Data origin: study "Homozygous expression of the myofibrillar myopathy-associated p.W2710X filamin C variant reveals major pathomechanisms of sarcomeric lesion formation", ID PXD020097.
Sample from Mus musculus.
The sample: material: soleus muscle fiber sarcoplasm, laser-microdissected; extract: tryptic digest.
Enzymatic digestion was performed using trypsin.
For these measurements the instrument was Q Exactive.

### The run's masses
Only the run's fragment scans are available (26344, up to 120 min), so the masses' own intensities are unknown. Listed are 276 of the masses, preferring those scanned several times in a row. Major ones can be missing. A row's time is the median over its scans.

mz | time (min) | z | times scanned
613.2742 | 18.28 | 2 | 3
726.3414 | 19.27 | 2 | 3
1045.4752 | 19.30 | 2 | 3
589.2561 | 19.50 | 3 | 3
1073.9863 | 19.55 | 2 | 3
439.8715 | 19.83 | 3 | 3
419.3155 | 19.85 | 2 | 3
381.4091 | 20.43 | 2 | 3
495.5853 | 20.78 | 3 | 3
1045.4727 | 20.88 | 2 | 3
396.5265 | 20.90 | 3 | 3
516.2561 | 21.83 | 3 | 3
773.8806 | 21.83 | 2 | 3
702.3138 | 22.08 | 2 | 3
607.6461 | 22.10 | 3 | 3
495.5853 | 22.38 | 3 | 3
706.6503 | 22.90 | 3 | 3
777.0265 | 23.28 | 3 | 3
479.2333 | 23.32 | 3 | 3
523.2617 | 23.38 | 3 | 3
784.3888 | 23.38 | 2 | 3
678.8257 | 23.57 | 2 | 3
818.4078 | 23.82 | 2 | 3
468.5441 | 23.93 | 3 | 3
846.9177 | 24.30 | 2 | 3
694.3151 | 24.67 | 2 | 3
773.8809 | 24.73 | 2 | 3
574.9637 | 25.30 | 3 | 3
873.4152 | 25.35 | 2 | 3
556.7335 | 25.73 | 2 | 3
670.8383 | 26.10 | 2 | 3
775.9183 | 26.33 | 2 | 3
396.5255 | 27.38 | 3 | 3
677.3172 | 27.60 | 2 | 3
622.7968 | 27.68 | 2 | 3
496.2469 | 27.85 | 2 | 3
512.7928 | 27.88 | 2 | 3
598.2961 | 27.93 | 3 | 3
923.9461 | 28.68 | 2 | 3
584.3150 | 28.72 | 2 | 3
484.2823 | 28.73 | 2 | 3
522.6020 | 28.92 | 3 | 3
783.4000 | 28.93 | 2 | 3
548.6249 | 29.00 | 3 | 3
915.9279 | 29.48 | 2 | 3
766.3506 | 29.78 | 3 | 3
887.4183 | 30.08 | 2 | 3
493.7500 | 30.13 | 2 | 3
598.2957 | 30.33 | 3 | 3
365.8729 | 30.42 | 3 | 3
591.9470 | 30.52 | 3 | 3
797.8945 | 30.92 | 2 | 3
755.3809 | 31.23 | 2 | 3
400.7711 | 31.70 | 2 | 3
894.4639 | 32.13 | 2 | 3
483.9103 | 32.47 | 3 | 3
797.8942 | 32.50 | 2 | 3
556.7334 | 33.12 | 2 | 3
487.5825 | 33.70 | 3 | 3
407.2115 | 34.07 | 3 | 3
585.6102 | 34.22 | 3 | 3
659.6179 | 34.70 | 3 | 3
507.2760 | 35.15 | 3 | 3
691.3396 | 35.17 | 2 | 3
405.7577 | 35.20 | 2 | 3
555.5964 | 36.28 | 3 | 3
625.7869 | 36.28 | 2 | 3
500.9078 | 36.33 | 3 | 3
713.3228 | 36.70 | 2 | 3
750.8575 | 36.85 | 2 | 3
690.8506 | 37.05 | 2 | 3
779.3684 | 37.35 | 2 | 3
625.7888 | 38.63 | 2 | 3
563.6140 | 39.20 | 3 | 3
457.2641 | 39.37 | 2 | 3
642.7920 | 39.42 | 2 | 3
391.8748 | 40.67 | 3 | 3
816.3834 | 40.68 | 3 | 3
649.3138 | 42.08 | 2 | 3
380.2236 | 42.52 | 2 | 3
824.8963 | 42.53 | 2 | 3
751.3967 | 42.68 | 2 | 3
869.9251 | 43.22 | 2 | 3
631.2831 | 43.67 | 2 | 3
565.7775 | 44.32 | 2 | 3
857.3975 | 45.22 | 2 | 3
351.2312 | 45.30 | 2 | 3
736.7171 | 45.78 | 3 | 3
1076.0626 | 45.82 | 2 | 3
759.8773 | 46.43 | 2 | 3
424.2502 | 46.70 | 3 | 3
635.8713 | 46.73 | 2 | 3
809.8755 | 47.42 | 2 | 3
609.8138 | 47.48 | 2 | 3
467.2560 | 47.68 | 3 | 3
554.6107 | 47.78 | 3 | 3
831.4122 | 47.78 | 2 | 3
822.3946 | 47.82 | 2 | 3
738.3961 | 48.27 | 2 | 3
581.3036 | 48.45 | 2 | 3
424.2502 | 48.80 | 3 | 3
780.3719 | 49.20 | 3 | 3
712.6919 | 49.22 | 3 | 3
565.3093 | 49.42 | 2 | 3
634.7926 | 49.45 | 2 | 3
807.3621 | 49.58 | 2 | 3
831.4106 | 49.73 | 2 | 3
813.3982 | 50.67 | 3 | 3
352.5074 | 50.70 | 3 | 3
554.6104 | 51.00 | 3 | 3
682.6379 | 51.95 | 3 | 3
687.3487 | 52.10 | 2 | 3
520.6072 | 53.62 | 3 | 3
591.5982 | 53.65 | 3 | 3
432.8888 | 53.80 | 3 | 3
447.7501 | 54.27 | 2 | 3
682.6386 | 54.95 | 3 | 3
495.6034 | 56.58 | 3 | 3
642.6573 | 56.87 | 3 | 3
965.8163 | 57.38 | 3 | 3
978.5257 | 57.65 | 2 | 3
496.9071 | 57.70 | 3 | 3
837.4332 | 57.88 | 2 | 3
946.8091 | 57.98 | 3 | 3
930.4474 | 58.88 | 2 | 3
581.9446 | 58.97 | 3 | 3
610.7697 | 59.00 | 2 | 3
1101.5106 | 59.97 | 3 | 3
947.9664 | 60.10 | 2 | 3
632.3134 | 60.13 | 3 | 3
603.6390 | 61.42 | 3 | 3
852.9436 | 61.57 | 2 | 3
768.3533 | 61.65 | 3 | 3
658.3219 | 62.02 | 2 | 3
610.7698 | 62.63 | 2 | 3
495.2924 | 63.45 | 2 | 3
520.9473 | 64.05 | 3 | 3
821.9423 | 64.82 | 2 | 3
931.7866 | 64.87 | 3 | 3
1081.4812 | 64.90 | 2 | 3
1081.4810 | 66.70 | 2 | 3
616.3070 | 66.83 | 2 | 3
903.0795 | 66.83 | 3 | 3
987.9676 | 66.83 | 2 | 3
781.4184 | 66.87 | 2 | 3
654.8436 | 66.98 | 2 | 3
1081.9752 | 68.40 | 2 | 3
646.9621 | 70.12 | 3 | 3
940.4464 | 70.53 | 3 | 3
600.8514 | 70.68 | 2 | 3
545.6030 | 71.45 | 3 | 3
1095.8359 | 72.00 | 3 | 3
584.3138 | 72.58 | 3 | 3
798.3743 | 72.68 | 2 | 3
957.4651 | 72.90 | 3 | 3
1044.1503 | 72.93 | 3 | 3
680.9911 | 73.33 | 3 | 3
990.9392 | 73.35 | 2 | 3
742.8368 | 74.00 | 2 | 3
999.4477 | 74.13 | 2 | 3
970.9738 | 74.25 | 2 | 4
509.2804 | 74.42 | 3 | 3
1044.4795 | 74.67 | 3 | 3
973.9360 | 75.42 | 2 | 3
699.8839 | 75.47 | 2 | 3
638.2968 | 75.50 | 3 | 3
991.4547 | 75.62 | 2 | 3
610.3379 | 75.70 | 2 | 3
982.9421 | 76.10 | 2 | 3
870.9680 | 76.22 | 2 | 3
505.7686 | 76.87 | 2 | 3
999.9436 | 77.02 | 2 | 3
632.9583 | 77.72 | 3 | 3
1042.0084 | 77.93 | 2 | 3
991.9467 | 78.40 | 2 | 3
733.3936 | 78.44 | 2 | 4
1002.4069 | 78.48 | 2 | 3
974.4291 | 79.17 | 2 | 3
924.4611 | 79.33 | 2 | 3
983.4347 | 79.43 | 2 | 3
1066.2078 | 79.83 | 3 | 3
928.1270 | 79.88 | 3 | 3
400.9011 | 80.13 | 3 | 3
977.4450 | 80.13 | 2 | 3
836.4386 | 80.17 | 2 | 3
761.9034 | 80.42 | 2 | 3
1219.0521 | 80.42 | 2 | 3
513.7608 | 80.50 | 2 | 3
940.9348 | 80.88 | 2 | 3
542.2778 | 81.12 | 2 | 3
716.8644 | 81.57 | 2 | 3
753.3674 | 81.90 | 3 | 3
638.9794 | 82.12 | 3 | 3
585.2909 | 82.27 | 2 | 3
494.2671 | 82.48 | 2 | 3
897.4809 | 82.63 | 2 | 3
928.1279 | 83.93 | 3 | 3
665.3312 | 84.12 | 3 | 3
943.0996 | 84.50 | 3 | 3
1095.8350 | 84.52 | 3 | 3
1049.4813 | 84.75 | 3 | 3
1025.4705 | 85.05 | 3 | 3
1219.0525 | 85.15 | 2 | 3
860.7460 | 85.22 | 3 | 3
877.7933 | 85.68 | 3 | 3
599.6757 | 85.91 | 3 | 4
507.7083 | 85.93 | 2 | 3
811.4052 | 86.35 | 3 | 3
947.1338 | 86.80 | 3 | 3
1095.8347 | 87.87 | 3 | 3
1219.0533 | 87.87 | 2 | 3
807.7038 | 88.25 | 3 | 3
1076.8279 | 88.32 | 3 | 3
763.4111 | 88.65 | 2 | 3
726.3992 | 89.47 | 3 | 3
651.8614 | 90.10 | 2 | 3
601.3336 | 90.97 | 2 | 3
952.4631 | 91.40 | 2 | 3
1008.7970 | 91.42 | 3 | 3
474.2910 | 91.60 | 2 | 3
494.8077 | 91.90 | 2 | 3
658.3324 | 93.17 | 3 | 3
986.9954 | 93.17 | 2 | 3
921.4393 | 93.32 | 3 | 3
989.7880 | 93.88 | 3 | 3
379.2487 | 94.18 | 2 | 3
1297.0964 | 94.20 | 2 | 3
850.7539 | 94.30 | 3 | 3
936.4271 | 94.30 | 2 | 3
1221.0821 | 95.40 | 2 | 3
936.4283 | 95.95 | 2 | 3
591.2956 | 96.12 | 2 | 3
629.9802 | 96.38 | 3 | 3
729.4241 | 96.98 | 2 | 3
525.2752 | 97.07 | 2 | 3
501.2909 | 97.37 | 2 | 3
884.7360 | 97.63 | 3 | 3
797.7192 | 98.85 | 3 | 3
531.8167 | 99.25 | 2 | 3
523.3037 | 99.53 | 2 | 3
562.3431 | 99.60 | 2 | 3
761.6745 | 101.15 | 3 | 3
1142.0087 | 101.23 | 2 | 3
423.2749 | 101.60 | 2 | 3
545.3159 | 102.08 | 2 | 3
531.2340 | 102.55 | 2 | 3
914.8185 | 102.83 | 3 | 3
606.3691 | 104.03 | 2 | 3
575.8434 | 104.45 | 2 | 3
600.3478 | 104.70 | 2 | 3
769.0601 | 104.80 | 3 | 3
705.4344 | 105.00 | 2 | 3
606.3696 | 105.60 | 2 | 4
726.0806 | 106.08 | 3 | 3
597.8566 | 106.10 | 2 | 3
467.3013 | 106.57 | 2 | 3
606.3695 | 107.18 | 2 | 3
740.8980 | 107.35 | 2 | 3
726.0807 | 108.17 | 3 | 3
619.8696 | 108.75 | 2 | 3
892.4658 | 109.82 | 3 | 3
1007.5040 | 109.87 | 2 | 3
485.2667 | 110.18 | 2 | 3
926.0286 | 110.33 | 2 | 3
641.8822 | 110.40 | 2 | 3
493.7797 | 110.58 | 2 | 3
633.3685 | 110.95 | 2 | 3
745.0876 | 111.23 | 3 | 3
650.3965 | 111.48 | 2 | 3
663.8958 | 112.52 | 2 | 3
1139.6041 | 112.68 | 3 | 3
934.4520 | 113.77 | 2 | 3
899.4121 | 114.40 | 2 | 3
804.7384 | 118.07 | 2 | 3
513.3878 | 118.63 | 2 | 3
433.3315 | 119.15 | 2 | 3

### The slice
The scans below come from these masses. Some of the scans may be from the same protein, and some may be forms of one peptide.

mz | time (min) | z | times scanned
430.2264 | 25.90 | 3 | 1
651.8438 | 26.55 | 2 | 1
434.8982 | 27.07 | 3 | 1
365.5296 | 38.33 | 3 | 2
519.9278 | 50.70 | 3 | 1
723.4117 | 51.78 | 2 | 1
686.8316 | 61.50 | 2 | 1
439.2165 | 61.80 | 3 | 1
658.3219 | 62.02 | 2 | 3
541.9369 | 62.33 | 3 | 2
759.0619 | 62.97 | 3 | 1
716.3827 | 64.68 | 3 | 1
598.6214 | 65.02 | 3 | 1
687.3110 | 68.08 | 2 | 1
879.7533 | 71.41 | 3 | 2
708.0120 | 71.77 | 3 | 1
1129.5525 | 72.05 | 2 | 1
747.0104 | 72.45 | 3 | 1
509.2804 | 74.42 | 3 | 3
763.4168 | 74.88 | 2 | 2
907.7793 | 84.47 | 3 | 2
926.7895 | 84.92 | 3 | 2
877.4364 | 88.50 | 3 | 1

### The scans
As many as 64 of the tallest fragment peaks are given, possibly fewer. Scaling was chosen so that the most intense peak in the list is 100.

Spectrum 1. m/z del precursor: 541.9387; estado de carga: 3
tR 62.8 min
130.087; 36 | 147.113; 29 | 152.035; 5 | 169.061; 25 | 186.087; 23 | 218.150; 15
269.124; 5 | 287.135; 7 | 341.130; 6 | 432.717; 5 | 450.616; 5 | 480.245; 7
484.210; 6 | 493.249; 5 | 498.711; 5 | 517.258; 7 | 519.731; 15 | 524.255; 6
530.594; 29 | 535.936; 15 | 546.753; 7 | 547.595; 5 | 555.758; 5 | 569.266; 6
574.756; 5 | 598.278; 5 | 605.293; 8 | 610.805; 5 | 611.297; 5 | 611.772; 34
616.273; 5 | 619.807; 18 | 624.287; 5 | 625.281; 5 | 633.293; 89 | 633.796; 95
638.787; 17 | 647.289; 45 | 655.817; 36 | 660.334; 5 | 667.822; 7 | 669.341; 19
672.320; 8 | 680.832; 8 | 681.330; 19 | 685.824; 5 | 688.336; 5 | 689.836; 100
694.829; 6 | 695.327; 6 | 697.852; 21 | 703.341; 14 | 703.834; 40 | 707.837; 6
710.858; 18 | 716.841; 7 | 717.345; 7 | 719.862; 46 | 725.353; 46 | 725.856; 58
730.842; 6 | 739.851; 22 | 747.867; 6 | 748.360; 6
Best match: GQTVEQVTNAVGALAK and a calcium ion in place of two protons (+37.947 Da), position not fixed by the fragments, tentative, 40%
Protein: Myosin-2 (Myh2, G3UW82), if the peptide is right
Ion assignments: y1-NH3+ = 130.09 | y1+ = 147.11 | b2-NH3+ = 169.06 | b2+ = 186.09 | y2+ = 218.15 | b3-H2O+ = 269.12 | b3+ = 287.14 | y14+++ = 480.25 | precursor-H2O+++ = 535.94 | y12-H2O++ = 610.81 | y12-NH3++ = 611.30 | y12++ = 619.81 | y13-H2O++ = 660.33 | y13++ = 669.34 | y14-H2O++ = 710.86 | y14++ = 719.86

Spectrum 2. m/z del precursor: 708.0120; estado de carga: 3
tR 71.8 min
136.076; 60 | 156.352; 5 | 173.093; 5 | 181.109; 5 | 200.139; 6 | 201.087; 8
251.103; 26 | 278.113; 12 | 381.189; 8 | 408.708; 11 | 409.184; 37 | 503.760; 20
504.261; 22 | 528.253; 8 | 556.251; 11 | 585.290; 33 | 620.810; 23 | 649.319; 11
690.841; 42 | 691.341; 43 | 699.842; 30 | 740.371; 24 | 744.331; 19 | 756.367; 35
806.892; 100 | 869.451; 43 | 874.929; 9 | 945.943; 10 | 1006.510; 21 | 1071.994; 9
Best match: AEAHFSLIHYAGTVDYNIT, firm, 99%
Protein: Myosin-2 (Myh2, G3UW82)
Ion assignments: immonium Y = 136.08 | a2+ = 173.09 | b2+ = 201.09 | int(YN) = 278.11 | a4+ = 381.19 | b4+ = 409.18 | b9++ = 503.76 | b9++ 13C = 504.26 | a5+ = 528.25 | b5+ = 556.25 | b10++ = 585.29 | b11++ = 620.81 | b12++ = 649.32 | b13-H2O++ = 690.84 | b13-H2O++ 13C = 691.34 | b13++ = 699.84 | y13++ = 740.37 | b7+ = 756.37 | b15++ = 806.89 | b8+ = 869.45 | b9+ = 1006.51

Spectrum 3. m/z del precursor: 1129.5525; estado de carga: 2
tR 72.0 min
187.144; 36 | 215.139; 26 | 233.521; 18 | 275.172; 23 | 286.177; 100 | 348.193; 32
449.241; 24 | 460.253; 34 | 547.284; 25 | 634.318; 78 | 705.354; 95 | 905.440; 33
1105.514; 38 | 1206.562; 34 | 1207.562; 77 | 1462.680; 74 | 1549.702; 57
Best match: none found

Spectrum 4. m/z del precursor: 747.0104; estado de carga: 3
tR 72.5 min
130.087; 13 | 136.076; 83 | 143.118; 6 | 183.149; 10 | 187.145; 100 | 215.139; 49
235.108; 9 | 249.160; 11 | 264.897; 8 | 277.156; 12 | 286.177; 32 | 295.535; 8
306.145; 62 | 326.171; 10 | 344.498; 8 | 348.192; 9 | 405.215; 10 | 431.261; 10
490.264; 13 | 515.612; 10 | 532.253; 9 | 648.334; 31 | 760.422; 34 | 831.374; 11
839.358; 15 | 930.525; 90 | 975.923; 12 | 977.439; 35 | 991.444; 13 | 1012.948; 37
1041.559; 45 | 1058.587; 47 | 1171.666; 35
Best match: TLAYLFSGAQTAEAEASSGGAAK plus a calcium ion in place of two protons (+37.947 Da), site not determined, tentative, 40%
Protein: Myosin-2 (Myh2, G3UW82), if the peptide is right
Ion assignments: y1-NH3+ = 130.09 | immonium Y = 136.08 | a2+ = 187.15 | b2+ = 215.14 | int(AY) = 235.11 | int(YL-CO) = 249.16 | int(YL) = 277.16 | b3+ = 286.18 | int(LAY) = 348.19 | int(LFSG) = 405.22 | y6+ = 490.26 | y8+ = 648.33 | y18++ = 839.36 | y20++ = 977.44 | y21++ = 1012.95

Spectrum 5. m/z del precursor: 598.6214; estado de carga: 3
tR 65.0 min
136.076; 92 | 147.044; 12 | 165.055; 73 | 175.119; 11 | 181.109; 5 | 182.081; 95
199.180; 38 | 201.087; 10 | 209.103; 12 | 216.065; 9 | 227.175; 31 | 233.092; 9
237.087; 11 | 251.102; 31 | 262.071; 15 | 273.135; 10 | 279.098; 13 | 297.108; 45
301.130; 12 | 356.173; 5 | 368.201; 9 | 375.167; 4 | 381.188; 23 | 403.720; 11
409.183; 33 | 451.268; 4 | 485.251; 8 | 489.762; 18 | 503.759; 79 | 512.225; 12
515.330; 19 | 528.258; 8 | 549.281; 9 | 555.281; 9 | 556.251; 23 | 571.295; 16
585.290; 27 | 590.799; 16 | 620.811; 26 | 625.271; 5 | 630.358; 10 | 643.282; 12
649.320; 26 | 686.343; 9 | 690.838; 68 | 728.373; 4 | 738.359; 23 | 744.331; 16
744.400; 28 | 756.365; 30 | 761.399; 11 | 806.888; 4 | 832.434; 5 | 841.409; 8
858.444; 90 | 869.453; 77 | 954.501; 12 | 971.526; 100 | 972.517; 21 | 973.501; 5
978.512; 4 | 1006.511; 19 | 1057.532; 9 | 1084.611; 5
Relative to scan 2, this peptide measures about 328.17 Da lighter. Shared peaks include that scan's b7+, b8+, b9+, b9++, b10++, b11++, b12++ and b15++.
Best match: AEAHFSLIHYAGTVDY, firm, 99%
Protein: Myosin-2 (Myh2, G3UW82)
Ion assignments: immonium Y = 136.08 | int(AH-CO) = 181.11 | y1+ = 182.08 | int(LI-CO) = 199.18 | b2+ = 201.09 | int(AH) = 209.10 | int(LI) = 227.18 | int(HY-CO) = 273.14 | y2-H2O+ = 279.10 | y2+ = 297.11 | int(HY) = 301.13 | int(AHF) = 356.17 | a4+ = 381.19 | b4+ = 409.18 | int(SLIH) = 451.27 | int(HFSL) = 485.25 | b9++ = 503.76 | a5+ = 528.26 | b5+ = 556.25 | b10++ = 585.29 | b11++ = 620.81 | b6+ = 643.28 | b12++ = 649.32 | b13-H2O++ = 690.84 | a7+ = 728.37 | b7-H2O+ = 738.36 | b7+ = 756.37 | b15++ = 806.89 | b8+ = 869.45 | a9+ = 978.51 | b9+ = 1006.51

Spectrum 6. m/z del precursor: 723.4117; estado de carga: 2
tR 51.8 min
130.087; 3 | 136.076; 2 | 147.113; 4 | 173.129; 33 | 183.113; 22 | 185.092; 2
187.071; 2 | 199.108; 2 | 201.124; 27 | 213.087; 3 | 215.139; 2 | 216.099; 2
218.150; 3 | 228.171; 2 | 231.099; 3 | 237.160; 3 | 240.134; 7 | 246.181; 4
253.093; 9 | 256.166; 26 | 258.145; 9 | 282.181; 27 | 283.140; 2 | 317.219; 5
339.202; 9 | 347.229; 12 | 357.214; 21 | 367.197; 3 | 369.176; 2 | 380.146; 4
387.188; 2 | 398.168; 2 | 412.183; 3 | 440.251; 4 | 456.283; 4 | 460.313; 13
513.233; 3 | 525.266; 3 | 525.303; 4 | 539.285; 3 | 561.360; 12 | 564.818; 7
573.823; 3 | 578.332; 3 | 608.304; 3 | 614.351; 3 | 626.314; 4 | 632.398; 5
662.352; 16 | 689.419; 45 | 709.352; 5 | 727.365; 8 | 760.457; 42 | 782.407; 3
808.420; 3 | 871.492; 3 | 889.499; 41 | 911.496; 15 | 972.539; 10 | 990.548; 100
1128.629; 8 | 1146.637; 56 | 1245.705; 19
Best match: VTVK[+27.9949]TEAGATLTVK, good, 90%
Protein: Myosin-2 (Myh2, G3UW82)
Ion assignments: y1-NH3+ = 130.09 | y1+ = 147.11 | a2+ = 173.13 | b2-H2O+ = 183.11 | b2+ = 201.12 | int(TE-H2O) = 213.09 | int(TL) = 215.14 | y2-H2O+ = 228.17 | int(TE) = 231.10 | int(K[+27.9949]T-H2O) = 240.13 | y2+ = 246.18 | int(VK[+27.9949]) = 256.17 | int(K[+27.9949]T) = 258.15 | b3-H2O+ = 282.18 | int(TVK[+27.9949]-H2O) = 339.20 | y3+ = 347.23 | int(TVK[+27.9949]) = 357.21 | int(K[+27.9949]TE-H2O) = 369.18 | int(K[+27.9949]TE) = 387.19 | b4+ = 456.28 | y4+ = 460.31 | y5+ = 561.36 | y11-H2O++ = 564.82 | y11++ = 573.82 | y12-H2O++ = 614.35 | y6+ = 632.40 | y7+ = 689.42 | y8+ = 760.46 | y9-H2O+ = 871.49 | y9+ = 889.50 | y10-H2O+ = 972.54 | y10+ = 990.55 | y11-H2O+ = 1128.63 | y11+ = 1146.64 | y12+ = 1245.71

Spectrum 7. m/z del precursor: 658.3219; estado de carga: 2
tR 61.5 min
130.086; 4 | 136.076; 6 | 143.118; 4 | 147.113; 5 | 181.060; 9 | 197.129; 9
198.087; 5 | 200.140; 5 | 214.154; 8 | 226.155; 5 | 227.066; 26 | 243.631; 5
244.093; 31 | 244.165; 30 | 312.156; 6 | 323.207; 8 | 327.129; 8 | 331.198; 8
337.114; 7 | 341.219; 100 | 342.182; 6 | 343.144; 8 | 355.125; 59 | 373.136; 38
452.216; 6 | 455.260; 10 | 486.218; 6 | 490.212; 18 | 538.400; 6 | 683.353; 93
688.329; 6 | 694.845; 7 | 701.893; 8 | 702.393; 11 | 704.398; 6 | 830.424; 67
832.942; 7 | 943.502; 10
Best match: EDQIFPMNPPK, firm, 99%
Protein: Myosin-2 (Myh2, G3UW82)
Ion assignments: y1-NH3+ = 130.09 | y1+ = 147.11 | y2-H2O+ = 226.16 | b2-H2O+ = 227.07 | int(DQ) = 244.09 | y2+ = 244.17 | y3-H2O+ = 323.21 | y3+ = 341.22 | y6++ = 342.18 | int(PMN) = 343.14 | b3-H2O+ = 355.13 | b3+ = 373.14 | y4+ = 455.26 | b4+ = 486.22 | int(FPMN) = 490.21 | y6+ = 683.35 | y7+ = 830.42 | y8+ = 943.50

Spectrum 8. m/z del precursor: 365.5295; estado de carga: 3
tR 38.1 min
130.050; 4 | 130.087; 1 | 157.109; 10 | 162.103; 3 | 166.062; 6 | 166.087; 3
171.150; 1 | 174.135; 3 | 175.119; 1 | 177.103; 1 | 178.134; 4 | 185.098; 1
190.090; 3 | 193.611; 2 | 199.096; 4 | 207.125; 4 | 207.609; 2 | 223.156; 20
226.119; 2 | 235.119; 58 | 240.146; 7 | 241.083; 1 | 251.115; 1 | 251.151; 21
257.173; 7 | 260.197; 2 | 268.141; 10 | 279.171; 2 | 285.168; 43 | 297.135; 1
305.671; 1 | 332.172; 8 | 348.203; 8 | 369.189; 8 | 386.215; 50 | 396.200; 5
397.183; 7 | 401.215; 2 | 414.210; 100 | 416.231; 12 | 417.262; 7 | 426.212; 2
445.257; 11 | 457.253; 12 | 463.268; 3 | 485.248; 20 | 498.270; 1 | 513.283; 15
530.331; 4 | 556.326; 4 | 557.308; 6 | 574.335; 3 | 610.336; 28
Best match: RQEAPPHIF, firm, 99%
Protein: Myosin-2 (Myh2, G3UW82) (or a close relative)
Ion assignments: y1+ = 166.09 | b3-NH3++ = 199.10 | int(PH-CO) = 207.13 | b3++ = 207.61 | int(HI-CO) = 223.16 | int(PH) = 235.12 | int(HI) = 251.15 | a2+ = 257.17 | b2-NH3+ = 268.14 | y2+ = 279.17 | b2+ = 285.17 | y5++ = 305.67 | int(PPH) = 332.17 | int(PHI) = 348.20 | a3+ = 386.22 | b3-H2O+ = 396.20 | b3-NH3+ = 397.18 | b3+ = 414.21 | y3+ = 416.23 | int(PPHI) = 445.26 | a4+ = 457.25 | b4+ = 485.25 | y4+ = 513.28 | y5+ = 610.34

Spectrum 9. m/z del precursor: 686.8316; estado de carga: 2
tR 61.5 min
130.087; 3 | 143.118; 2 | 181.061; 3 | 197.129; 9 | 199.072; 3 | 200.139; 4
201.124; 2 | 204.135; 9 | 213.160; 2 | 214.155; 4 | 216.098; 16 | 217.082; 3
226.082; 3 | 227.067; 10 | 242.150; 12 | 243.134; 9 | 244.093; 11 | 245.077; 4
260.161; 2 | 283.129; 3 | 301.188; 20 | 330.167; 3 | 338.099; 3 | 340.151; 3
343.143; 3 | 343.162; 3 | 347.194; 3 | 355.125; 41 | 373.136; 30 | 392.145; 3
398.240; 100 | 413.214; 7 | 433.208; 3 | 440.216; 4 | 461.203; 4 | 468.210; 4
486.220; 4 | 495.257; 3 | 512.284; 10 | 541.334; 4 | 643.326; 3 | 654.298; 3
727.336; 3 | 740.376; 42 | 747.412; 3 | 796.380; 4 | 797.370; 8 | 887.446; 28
Best match: no peptide assigned

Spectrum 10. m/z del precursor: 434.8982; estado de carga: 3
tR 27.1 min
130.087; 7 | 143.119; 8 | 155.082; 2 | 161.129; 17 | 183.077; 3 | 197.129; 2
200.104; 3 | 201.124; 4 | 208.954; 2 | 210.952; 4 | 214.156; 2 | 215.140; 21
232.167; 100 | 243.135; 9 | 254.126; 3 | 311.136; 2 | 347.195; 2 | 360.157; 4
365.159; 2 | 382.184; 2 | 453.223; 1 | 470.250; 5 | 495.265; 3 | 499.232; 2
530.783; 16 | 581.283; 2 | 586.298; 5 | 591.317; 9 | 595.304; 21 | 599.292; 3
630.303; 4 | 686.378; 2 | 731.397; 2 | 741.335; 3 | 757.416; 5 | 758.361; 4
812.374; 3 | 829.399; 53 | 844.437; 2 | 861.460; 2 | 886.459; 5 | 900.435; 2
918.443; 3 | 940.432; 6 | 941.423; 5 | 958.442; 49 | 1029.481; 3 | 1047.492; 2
Best match: none found

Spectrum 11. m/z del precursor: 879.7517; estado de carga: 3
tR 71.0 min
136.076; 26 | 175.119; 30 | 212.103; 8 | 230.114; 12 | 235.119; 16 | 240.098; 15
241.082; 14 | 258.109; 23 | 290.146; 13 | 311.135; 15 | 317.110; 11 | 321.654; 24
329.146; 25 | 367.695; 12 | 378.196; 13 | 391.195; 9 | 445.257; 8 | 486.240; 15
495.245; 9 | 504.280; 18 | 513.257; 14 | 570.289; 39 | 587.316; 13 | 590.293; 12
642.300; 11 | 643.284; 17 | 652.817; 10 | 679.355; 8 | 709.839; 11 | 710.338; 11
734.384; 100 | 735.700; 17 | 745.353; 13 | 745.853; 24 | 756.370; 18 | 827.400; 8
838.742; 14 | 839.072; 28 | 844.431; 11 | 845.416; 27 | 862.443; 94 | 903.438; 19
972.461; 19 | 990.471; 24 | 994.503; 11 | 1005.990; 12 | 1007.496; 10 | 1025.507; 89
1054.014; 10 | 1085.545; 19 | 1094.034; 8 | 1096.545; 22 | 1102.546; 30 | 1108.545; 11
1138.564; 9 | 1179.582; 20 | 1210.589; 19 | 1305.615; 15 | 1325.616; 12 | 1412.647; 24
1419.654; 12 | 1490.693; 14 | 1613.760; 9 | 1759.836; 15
Best match: QEAPPHIFSISDNAYQFM[+57.0215]LTDR, tentative, 40%
Protein: Myosin-2 (Myh2, G3UW82) (or a close relative), if the peptide is right
Ion assignments: immonium Y = 136.08 | y1+ = 175.12 | a2+ = 230.11 | b2-H2O+ = 240.10 | b2-NH3+ = 241.08 | b2+ = 258.11 | y2+ = 290.15 | b3-H2O+ = 311.14 | int(SDN) = 317.11 | b6-H2O++ = 321.65 | b3+ = 329.15 | b7-H2O++ = 378.20 | y3+ = 391.20 | int(PPHI) = 445.26 | b9-H2O++ = 495.25 | y4+ = 504.28 | b6-H2O+ = 642.30 | b6-NH3+ = 643.28 | b12-H2O++ = 652.82 | int(PPHIFS) = 679.36 | b13-H2O++ = 709.84 | b13-NH3++ = 710.34 | b14-H2O++ = 745.35 | b14-NH3++ = 745.85 | b7-NH3+ = 756.37 | b8-NH3+ = 903.44 | b9-NH3+ = 990.47 | b9+ = 1007.50 | b12-NH3+ = 1305.62 | b13-NH3+ = 1419.65 | b14-NH3+ = 1490.69

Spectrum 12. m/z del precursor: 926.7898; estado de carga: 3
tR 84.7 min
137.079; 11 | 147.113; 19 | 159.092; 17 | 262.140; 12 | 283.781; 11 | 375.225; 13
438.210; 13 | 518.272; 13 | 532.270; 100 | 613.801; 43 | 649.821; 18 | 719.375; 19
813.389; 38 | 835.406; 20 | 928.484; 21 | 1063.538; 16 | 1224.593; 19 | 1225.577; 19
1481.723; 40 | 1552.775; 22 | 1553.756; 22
Best match: [+57.0215]-AEAHFSLIHYAGTVDYNITGWLDK, speculative, 25%; or AEAH[+57.0215]FSLIHYAGTVDYNITGWLDK, speculative, 10%
The doubt is over which residue is modified.
Protein: Myosin-2 (Myh2, G3UW82), if the peptide is right
Ion assignments (first sequence): y1+ = 147.11 | immonium W = 159.09 | y2+ = 262.14 | y3+ = 375.23 | b9++ = 532.27 | b10++ = 613.80 | y6+ = 719.38 | b7+ = 813.39 | b15++ = 835.41 | y8-H2O+ = 928.48 | b9+ = 1063.54 | y10+ = 1224.59 | y13+ = 1481.72 | y14+ = 1552.78

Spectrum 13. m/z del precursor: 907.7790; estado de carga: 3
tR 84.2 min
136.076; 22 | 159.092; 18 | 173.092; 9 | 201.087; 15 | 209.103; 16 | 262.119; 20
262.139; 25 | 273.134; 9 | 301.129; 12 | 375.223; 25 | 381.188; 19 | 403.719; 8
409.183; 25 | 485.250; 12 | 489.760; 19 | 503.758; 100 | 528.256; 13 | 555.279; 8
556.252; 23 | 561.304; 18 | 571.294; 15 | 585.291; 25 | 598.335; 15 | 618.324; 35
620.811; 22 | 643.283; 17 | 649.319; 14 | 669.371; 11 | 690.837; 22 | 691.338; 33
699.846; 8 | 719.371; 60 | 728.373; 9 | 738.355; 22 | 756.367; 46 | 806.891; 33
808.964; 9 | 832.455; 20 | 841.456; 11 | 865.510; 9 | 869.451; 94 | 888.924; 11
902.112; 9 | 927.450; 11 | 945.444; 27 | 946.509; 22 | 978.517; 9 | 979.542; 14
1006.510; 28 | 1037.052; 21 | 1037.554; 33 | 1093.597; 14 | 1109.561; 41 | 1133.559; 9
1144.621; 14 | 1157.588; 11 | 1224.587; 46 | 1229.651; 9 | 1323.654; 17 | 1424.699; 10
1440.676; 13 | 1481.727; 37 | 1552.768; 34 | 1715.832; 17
Against scan 2, this peptide measures about 599.30 Da heavier. Shared peaks include that scan's b8+, b9+, b9++, b10++, b11++, b12++, b13++ and b15++.
Best match: AEAHFSLIHYAGTVDYNITGWLDK, firm, 99%
Protein: Myosin-2 (Myh2, G3UW82)
Ion assignments: immonium Y = 136.08 | immonium W = 159.09 | a2+ = 173.09 | b2+ = 201.09 | int(AH) = 209.10 | y2+ = 262.14 | int(HY-CO) = 273.13 | int(HY) = 301.13 | y3+ = 375.22 | a4+ = 381.19 | b4+ = 409.18 | int(HFSL) = 485.25 | b9++ = 503.76 | a5+ = 528.26 | y9++ = 555.28 | b5+ = 556.25 | y4+ = 561.30 | b10++ = 585.29 | y5+ = 618.32 | b11++ = 620.81 | b6+ = 643.28 | b12++ = 649.32 | b13-H2O++ = 690.84 | b13-H2O++ 13C = 691.34 | b13++ = 699.85 | y6+ = 719.37 | a7+ = 728.37 | b7-H2O+ = 738.36 | b7+ = 756.37 | b15++ = 806.89 | y7+ = 832.46 | a8+ = 841.46 | b8+ = 869.45 | precursor-NH3+++ = 902.11 | b17++ = 945.44 | a9+ = 978.52 | b9+ = 1006.51 | y9+ = 1109.56 | y10+ = 1224.59 | y11+ = 1323.65 | y12+ = 1424.70 | y13+ = 1481.73 | y14+ = 1552.77 | y15+ = 1715.83

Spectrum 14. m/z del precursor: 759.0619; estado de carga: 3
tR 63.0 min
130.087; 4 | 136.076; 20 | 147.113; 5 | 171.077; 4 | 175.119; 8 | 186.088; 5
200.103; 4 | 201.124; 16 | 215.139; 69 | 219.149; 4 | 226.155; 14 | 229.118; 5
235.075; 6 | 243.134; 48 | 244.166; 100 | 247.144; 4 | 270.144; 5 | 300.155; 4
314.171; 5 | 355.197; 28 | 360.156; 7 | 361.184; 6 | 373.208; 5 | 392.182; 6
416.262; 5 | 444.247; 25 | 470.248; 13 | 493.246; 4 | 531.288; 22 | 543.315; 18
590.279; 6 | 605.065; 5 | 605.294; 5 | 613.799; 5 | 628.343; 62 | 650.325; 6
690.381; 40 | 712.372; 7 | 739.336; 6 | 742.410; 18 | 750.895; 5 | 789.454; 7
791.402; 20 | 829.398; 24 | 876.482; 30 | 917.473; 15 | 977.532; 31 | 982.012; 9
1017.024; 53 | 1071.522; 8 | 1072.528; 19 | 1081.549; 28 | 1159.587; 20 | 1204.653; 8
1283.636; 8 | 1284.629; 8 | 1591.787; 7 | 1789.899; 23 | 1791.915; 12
Best match: IEAQNRPFDAK[+27.9949]TSVFVAEPK, good, 90%
Protein: Myosin-2 (Myh2, G3UW82)
Ion assignments: y1-NH3+ = 130.09 | y1+ = 147.11 | int(AQ) = 200.10 | a2+ = 215.14 | int(VF-CO) = 219.15 | y2-H2O+ = 226.16 | b2+ = 243.13 | y2+ = 244.17 | int(VF) = 247.14 | int(VAE) = 300.16 | b3+ = 314.17 | y3-H2O+ = 355.20 | int(PFD) = 360.16 | y3+ = 373.21 | y4+ = 444.25 | int(AQNR) = 470.25 | y5+ = 543.32 | y6+ = 690.38 | b6+ = 712.37 | y7+ = 789.45 | y8+ = 876.48 | y16++ = 917.47 | y9+ = 977.53 | y18++ = 1017.02 | b9+ = 1071.52 | y19++ = 1081.55 | y11+ = 1204.65

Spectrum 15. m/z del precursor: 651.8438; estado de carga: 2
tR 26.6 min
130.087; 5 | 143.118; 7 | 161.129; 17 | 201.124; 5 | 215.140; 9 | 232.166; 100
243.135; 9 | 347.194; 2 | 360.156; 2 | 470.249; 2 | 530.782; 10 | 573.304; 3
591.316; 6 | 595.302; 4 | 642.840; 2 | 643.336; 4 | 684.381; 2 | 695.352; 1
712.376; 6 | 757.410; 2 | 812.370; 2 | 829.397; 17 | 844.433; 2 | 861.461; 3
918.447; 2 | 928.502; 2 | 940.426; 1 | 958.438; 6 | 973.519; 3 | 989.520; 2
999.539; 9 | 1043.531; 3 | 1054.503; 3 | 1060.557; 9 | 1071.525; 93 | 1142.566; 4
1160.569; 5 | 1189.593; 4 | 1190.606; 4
Best match: no reliable match

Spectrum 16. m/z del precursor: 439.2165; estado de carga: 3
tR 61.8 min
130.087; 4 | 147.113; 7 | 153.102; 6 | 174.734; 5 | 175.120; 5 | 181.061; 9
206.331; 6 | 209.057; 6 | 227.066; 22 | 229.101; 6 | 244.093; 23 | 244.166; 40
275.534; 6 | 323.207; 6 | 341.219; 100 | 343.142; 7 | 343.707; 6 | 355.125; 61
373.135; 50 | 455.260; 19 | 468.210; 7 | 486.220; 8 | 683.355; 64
Same neutral mass as scan 7, in a different charge state and at about the same time. The peaks in common include that scan's b3+, b4+, y1+, y2+, y3+, y4+ and y6+.
Best match: EDQIFPMNPPK, firm, 99%
Protein: Myosin-2 (Myh2, G3UW82)
Ion assignments: y1-NH3+ = 130.09 | y1+ = 147.11 | b2-H2O+ = 227.07 | int(PM) = 229.10 | int(DQ) = 244.09 | y2+ = 244.17 | y3-H2O+ = 323.21 | y3+ = 341.22 | int(PMN) = 343.14 | b3-H2O+ = 355.13 | b3+ = 373.14 | y4+ = 455.26 | b4-H2O+ = 468.21 | b4+ = 486.22 | y6+ = 683.36

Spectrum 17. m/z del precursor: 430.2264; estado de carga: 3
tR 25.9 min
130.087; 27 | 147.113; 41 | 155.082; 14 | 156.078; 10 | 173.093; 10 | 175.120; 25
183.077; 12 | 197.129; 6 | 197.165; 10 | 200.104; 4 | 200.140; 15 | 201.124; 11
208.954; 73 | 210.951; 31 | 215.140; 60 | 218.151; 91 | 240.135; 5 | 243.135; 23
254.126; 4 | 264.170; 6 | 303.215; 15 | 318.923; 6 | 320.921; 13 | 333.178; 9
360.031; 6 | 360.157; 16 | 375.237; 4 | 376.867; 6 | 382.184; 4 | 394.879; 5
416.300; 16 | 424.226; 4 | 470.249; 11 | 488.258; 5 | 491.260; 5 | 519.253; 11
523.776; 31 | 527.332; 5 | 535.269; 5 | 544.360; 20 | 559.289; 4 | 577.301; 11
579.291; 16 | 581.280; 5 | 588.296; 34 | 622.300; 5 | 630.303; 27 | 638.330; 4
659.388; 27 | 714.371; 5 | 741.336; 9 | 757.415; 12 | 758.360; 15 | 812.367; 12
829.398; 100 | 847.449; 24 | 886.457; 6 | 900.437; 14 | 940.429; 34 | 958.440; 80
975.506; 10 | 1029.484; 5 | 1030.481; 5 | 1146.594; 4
Against scan 14, this peptide measures about 986.51 Da lighter. Shared peaks include that scan's b2+ and y1+. Moved by the same mass, divided by the ion's charge: scan 14's y11+ to 218.15 (y2+ here), y16++ to 424.23 (y7++ here), y18++ to 523.78 (y9++ here), y19++ to 588.30 (y10++ here).
Best match: IEAQNRPFDAK, firm, 99%
Protein: Myosin-2 (Myh2, G3UW82)
Ion assignments: y1-NH3+ = 130.09 | y1+ = 147.11 | y2-H2O+ = 200.14 | y2-NH3+ = 201.12 | a2+ = 215.14 | y2+ = 218.15 | b2+ = 243.14 | y3+ = 333.18 | int(PFD) = 360.16 | y7++ = 424.23 | int(AQNR) = 470.25 | y8++ = 488.26 | y9++ = 523.78 | y5-H2O+ = 559.29 | y5+ = 577.30 | y10-H2O++ = 579.29 | y10++ = 588.30 | y7+ = 847.45 | y8+ = 975.51

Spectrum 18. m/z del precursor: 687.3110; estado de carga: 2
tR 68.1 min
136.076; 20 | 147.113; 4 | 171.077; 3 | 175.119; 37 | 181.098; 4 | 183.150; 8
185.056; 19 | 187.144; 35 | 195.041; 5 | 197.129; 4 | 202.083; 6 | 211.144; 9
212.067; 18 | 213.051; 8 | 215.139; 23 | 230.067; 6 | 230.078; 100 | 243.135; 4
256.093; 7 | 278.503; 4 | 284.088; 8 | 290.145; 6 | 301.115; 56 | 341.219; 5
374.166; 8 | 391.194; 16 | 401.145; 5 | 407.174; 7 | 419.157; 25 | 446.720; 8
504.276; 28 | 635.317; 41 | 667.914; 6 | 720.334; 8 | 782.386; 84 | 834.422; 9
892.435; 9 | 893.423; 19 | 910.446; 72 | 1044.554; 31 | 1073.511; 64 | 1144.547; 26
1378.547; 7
Best match: DNAYQFMLTDR, firm, 99%
Protein: Myosin-2 (Myh2, G3UW82) (or a close relative)
Ion assignments: immonium Y = 136.08 | y1+ = 175.12 | int(LT-CO) = 187.14 | int(LT-H2O) = 197.13 | a2+ = 202.08 | b2-H2O+ = 212.07 | b2-NH3+ = 213.05 | int(LT) = 215.14 | b2+ = 230.08 | b3-NH3+ = 284.09 | y2+ = 290.15 | b3+ = 301.12 | y3-NH3+ = 374.17 | y3+ = 391.19 | int(QFM) = 407.17 | y7-H2O++ = 446.72 | y4+ = 504.28 | y5+ = 635.32 | y6+ = 782.39 | y7-H2O+ = 892.44 | y7-NH3+ = 893.42 | y7+ = 910.45 | y8+ = 1073.51 | y9+ = 1144.55

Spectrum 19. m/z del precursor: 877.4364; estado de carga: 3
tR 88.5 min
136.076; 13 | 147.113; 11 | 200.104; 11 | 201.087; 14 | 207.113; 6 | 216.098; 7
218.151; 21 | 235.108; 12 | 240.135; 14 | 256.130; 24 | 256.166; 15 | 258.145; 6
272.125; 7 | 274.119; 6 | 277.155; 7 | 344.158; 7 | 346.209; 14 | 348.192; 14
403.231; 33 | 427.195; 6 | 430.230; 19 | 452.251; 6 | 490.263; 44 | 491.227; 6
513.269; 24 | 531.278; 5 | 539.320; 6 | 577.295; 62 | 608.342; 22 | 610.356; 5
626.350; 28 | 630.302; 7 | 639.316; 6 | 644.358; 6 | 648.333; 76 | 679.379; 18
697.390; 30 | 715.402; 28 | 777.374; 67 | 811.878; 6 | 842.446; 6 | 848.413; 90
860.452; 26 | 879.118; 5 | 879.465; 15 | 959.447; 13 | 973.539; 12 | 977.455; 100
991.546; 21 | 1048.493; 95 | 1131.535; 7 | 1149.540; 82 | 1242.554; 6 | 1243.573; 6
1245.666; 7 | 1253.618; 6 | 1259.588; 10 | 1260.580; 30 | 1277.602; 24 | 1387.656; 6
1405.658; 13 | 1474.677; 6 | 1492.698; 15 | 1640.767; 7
Best match: SSVK[+27.9949]TLAYLFSGAQTAEAEASSGGAAK, good, 90%
Protein: Myosin-2 (Myh2, G3UW82)
Ion assignments: immonium Y = 136.08 | y1+ = 147.11 | int(AQ) = 200.10 | int(AE) = 201.09 | int(AY-CO) = 207.11 | int(SGA) = 216.10 | y2+ = 218.15 | int(AY) = 235.11 | int(K[+27.9949]T-H2O) = 240.14 | b3-H2O+ = 256.13 | int(VK[+27.9949]) = 256.17 | int(K[+27.9949]T) = 258.15 | int(AEA) = 272.13 | int(YL) = 277.16 | int(SGAQ) = 344.16 | y4+ = 346.21 | int(LAY) = 348.19 | y5+ = 403.23 | b4+ = 430.23 | y6+ = 490.26 | b5-H2O+ = 513.27 | b5+ = 531.28 | y7+ = 577.30 | b6-H2O+ = 626.35 | y14-H2O++ = 630.30 | b6+ = 644.36 | y8+ = 648.33 | b7-H2O+ = 697.39 | b7+ = 715.40 | y9+ = 777.37 | y18-NH3++ = 811.88 | y10+ = 848.41 | b8-H2O+ = 860.45 | y11-H2O+ = 959.45 | b9-H2O+ = 973.54 | y11+ = 977.46 | b9+ = 991.55 | y12+ = 1048.49 | y13-H2O+ = 1131.54 | y13+ = 1149.54 | y14-H2O+ = 1259.59 | y14-NH3+ = 1260.58 | y14+ = 1277.60 | y16-H2O+ = 1387.66 | y16+ = 1405.66 | y17-H2O+ = 1474.68 | y17+ = 1492.70

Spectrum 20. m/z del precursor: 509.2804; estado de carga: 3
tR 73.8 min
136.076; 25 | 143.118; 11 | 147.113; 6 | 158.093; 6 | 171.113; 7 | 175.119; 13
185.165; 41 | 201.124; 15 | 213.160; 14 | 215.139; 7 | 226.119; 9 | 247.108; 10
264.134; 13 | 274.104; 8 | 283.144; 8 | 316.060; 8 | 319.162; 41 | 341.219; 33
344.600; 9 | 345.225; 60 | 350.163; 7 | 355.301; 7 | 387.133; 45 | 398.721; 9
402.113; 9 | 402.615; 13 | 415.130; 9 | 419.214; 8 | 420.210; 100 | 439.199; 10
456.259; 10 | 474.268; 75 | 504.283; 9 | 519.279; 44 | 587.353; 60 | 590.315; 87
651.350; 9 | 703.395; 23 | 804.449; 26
Best match: VIQYFATIAVTGDK, firm, 99%
Protein: Myosin-2 (Myh2, G3UW82) (or a close relative)
Ion assignments: immonium Y = 136.08 | int(AV-CO) = 143.12 | y1+ = 147.11 | int(AV) = 171.11 | a2+ = 185.17 | int(VT) = 201.12 | b2+ = 213.16 | int(TI) = 215.14 | int(TGD) = 274.10 | y3+ = 319.16 | b3+ = 341.22 | y4+ = 420.21 | int(QYF) = 439.20 | b4+ = 504.28 | y5+ = 519.28 | y6+ = 590.32 | b5+ = 651.35 | y7+ = 703.40 | y8+ = 804.45

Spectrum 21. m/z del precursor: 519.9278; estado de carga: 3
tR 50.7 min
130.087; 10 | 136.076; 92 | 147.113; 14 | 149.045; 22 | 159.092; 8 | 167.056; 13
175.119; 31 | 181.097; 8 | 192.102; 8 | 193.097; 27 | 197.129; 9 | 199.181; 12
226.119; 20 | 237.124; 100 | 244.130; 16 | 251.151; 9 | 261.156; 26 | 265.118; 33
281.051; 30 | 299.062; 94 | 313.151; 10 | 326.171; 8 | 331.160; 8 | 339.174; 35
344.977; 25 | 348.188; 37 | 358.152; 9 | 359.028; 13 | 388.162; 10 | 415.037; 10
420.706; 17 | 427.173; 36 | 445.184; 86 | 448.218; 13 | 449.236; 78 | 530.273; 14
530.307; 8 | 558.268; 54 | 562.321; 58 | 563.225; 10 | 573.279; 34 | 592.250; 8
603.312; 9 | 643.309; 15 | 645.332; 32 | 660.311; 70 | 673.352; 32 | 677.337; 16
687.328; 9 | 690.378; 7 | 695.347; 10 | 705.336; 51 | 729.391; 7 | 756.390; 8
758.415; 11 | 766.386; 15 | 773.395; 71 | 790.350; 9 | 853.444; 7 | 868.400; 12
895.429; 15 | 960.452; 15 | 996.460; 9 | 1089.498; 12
Best match: [+57.0215]-SYHIFYQITSNK, tentative, 45%; or SYH[+57.0215]IFYQITSNK, speculative, 25%
The doubt is over which residue is modified.
Protein: Myosin-2 (Myh2, G3UW82) (or a close relative), if the peptide is right
Ion assignments (first sequence): y1-NH3+ = 130.09 | immonium Y = 136.08 | y1+ = 147.11 | y2-NH3+ = 244.13 | int(HI) = 251.15 | y2+ = 261.16 | y3-NH3+ = 331.16 | y3+ = 348.19 | b3-H2O+ = 427.17 | b3+ = 445.18 | y4+ = 449.24 | a4+ = 530.27 | b4+ = 558.27 | y5+ = 562.32 | y6-NH3+ = 673.35 | a5+ = 677.34 | b5-H2O+ = 687.33 | y6+ = 690.38 | b5+ = 705.34 | y7+ = 853.44 | b6+ = 868.40 | b7+ = 996.46

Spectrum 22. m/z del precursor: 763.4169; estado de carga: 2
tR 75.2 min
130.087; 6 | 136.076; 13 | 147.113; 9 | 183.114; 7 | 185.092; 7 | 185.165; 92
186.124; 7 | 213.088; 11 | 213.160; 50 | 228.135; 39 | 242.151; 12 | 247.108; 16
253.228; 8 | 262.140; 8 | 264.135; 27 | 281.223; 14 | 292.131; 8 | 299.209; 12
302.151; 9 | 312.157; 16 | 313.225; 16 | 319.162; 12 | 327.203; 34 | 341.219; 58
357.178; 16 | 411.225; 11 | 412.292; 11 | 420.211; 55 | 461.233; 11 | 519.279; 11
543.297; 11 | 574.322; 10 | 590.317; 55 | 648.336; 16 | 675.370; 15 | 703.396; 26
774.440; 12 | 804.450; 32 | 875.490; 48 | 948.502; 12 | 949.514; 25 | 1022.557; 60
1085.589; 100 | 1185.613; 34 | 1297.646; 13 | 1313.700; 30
The same neutral mass as scan 20, in a different charge state. Shared peaks include scan 20's b3+, y1+, y3+, y4+, y5+, y6+, y7+ and y8+.
Best match: VIQYFATIAVTGDK, firm, 99%
Protein: Myosin-2 (Myh2, G3UW82) (or a close relative)
Ion assignments: y1-NH3+ = 130.09 | immonium Y = 136.08 | y1+ = 147.11 | a2+ = 185.17 | b2+ = 213.16 | int(IQ) = 242.15 | y2+ = 262.14 | int(QY-CO) = 264.14 | int(QY) = 292.13 | a3+ = 313.23 | y3+ = 319.16 | b3+ = 341.22 | y4+ = 420.21 | y5+ = 519.28 | y6+ = 590.32 | y12-H2O++ = 648.34 | y7+ = 703.40 | y8+ = 804.45 | y9+ = 875.49 | y10+ = 1022.56 | y11+ = 1185.61
Probable co-eluting peptide: VLGGLPDVVTIQEGK (2+, m/z 762.94): b4+ = 327.20 | y5+ = 574.32 | y6+ = 675.37 | y7+ = 774.44 | y10+ = 1085.59

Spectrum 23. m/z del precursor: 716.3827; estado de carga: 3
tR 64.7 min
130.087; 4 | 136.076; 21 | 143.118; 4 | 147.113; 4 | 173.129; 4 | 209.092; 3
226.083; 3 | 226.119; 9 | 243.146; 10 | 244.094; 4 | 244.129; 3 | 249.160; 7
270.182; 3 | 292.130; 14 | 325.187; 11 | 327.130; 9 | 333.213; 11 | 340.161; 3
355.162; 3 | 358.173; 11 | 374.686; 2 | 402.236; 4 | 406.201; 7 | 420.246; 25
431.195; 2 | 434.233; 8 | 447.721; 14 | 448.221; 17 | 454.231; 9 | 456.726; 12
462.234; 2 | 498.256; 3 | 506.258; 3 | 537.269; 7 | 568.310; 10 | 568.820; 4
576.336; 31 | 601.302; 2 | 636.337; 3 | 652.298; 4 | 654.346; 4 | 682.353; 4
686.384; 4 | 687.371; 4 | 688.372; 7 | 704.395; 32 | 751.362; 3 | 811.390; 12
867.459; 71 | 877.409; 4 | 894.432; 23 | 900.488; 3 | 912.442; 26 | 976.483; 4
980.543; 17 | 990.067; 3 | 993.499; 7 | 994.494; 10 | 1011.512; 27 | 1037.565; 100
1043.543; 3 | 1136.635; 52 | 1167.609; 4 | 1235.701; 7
Best match: NKDPLNETVVGLYQK[+27.9949]SSVK, good, 90%
Protein: Myosin-2 (Myh2, G3UW82)
Ion assignments: y1-NH3+ = 130.09 | immonium Y = 136.08 | y1+ = 147.11 | int(NE-H2O) = 226.08 | b2-NH3+ = 226.12 | b2+ = 243.15 | int(NE) = 244.09 | int(KD) = 244.13 | int(VGL) = 270.18 | int(YQ) = 292.13 | int(PLN) = 325.19 | y3+ = 333.21 | b3-H2O+ = 340.16 | b3+ = 358.17 | y4-H2O+ = 402.24 | b7++ = 406.20 | y4+ = 420.25 | y7++ = 434.23 | b8-H2O++ = 447.72 | int(YQK[+27.9949]) = 448.22 | int(PLNE) = 454.23 | b8++ = 456.73 | int(GLYQ) = 462.23 | b9++ = 506.26 | b5+ = 568.31 | y10++ = 568.82 | y5+ = 576.34 | int(PLNETV) = 654.35 | b6+ = 682.35 | y6-H2O+ = 686.38 | y6-NH3+ = 687.37 | y6+ = 704.40 | b7+ = 811.39 | y7+ = 867.46 | b8-H2O+ = 894.43 | b8+ = 912.44 | y8+ = 980.54 | b9-H2O+ = 993.50 | b9-NH3+ = 994.49 | b9+ = 1011.51 | y9+ = 1037.57 | y10+ = 1136.64 | b11+ = 1167.61 | y11+ = 1235.70

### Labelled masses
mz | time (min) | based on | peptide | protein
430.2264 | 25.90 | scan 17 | IEAQNRPFDAK | Myh2
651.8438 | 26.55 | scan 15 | no label | -
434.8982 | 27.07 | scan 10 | no label | -
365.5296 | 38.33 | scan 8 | RQEAPPHIF | Myh2 (or a close relative)
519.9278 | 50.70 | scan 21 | [+57.0215]-SYHIFYQITSNK (only a guess) | Myh2 (or a close relative), if the peptide is right
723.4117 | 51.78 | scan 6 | VTVK[+27.9949]TEAGATLTVK | Myh2
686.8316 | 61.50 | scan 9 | no label | -
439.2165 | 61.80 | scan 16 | EDQIFPMNPPK | Myh2
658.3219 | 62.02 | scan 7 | EDQIFPMNPPK | Myh2
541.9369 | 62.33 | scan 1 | GQTVEQVTNAVGALAK with a calcium ion in place of two protons (+37.947 Da); the site is not settled (only a guess) | Myh2, if the peptide is right
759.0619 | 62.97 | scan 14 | IEAQNRPFDAK[+27.9949]TSVFVAEPK | Myh2
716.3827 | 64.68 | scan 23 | NKDPLNETVVGLYQK[+27.9949]SSVK | Myh2
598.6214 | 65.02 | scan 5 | AEAHFSLIHYAGTVDY | Myh2
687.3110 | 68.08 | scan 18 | DNAYQFMLTDR | Myh2 (or a close relative)
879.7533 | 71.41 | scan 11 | QEAPPHIFSISDNAYQFM[+57.0215]LTDR (only a guess) | Myh2 (or a close relative), if the peptide is right
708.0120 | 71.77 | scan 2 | AEAHFSLIHYAGTVDYNIT | Myh2
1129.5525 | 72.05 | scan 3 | no label | -
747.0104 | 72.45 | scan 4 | TLAYLFSGAQTAEAEASSGGAAK with a calcium ion in place of two protons (+37.947 Da) (unlocalised) (only a guess) | Myh2, if the peptide is right
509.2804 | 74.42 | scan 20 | VIQYFATIAVTGDK | Myh2 (or a close relative)
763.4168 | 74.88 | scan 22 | VIQYFATIAVTGDK | Myh2 (or a close relative)
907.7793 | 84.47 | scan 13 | AEAHFSLIHYAGTVDYNITGWLDK | Myh2
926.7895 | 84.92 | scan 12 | [+57.0215]-AEAHFSLIHYAGTVDYNITGWLDK (only a guess) | Myh2, if the peptide is right
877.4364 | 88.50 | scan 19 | SSVK[+27.9949]TLAYLFSGAQTAEAEASSGGAAK | Myh2

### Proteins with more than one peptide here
- Scans 2, 5, 6, 7, 8, 13, 14, 16, 17, 18, 19, 20, 22 and 23: 12 peptides of Myosin-2 (Myh2, G3UW82). These scans cover residues 25-44, 60-84, 148-156, 160-170, 192-205 and 576-641 of its 1942 residues. 3 of the peptides could also come from a close relative. Scans 1, 4, 11, 12 and 21 may belong here too.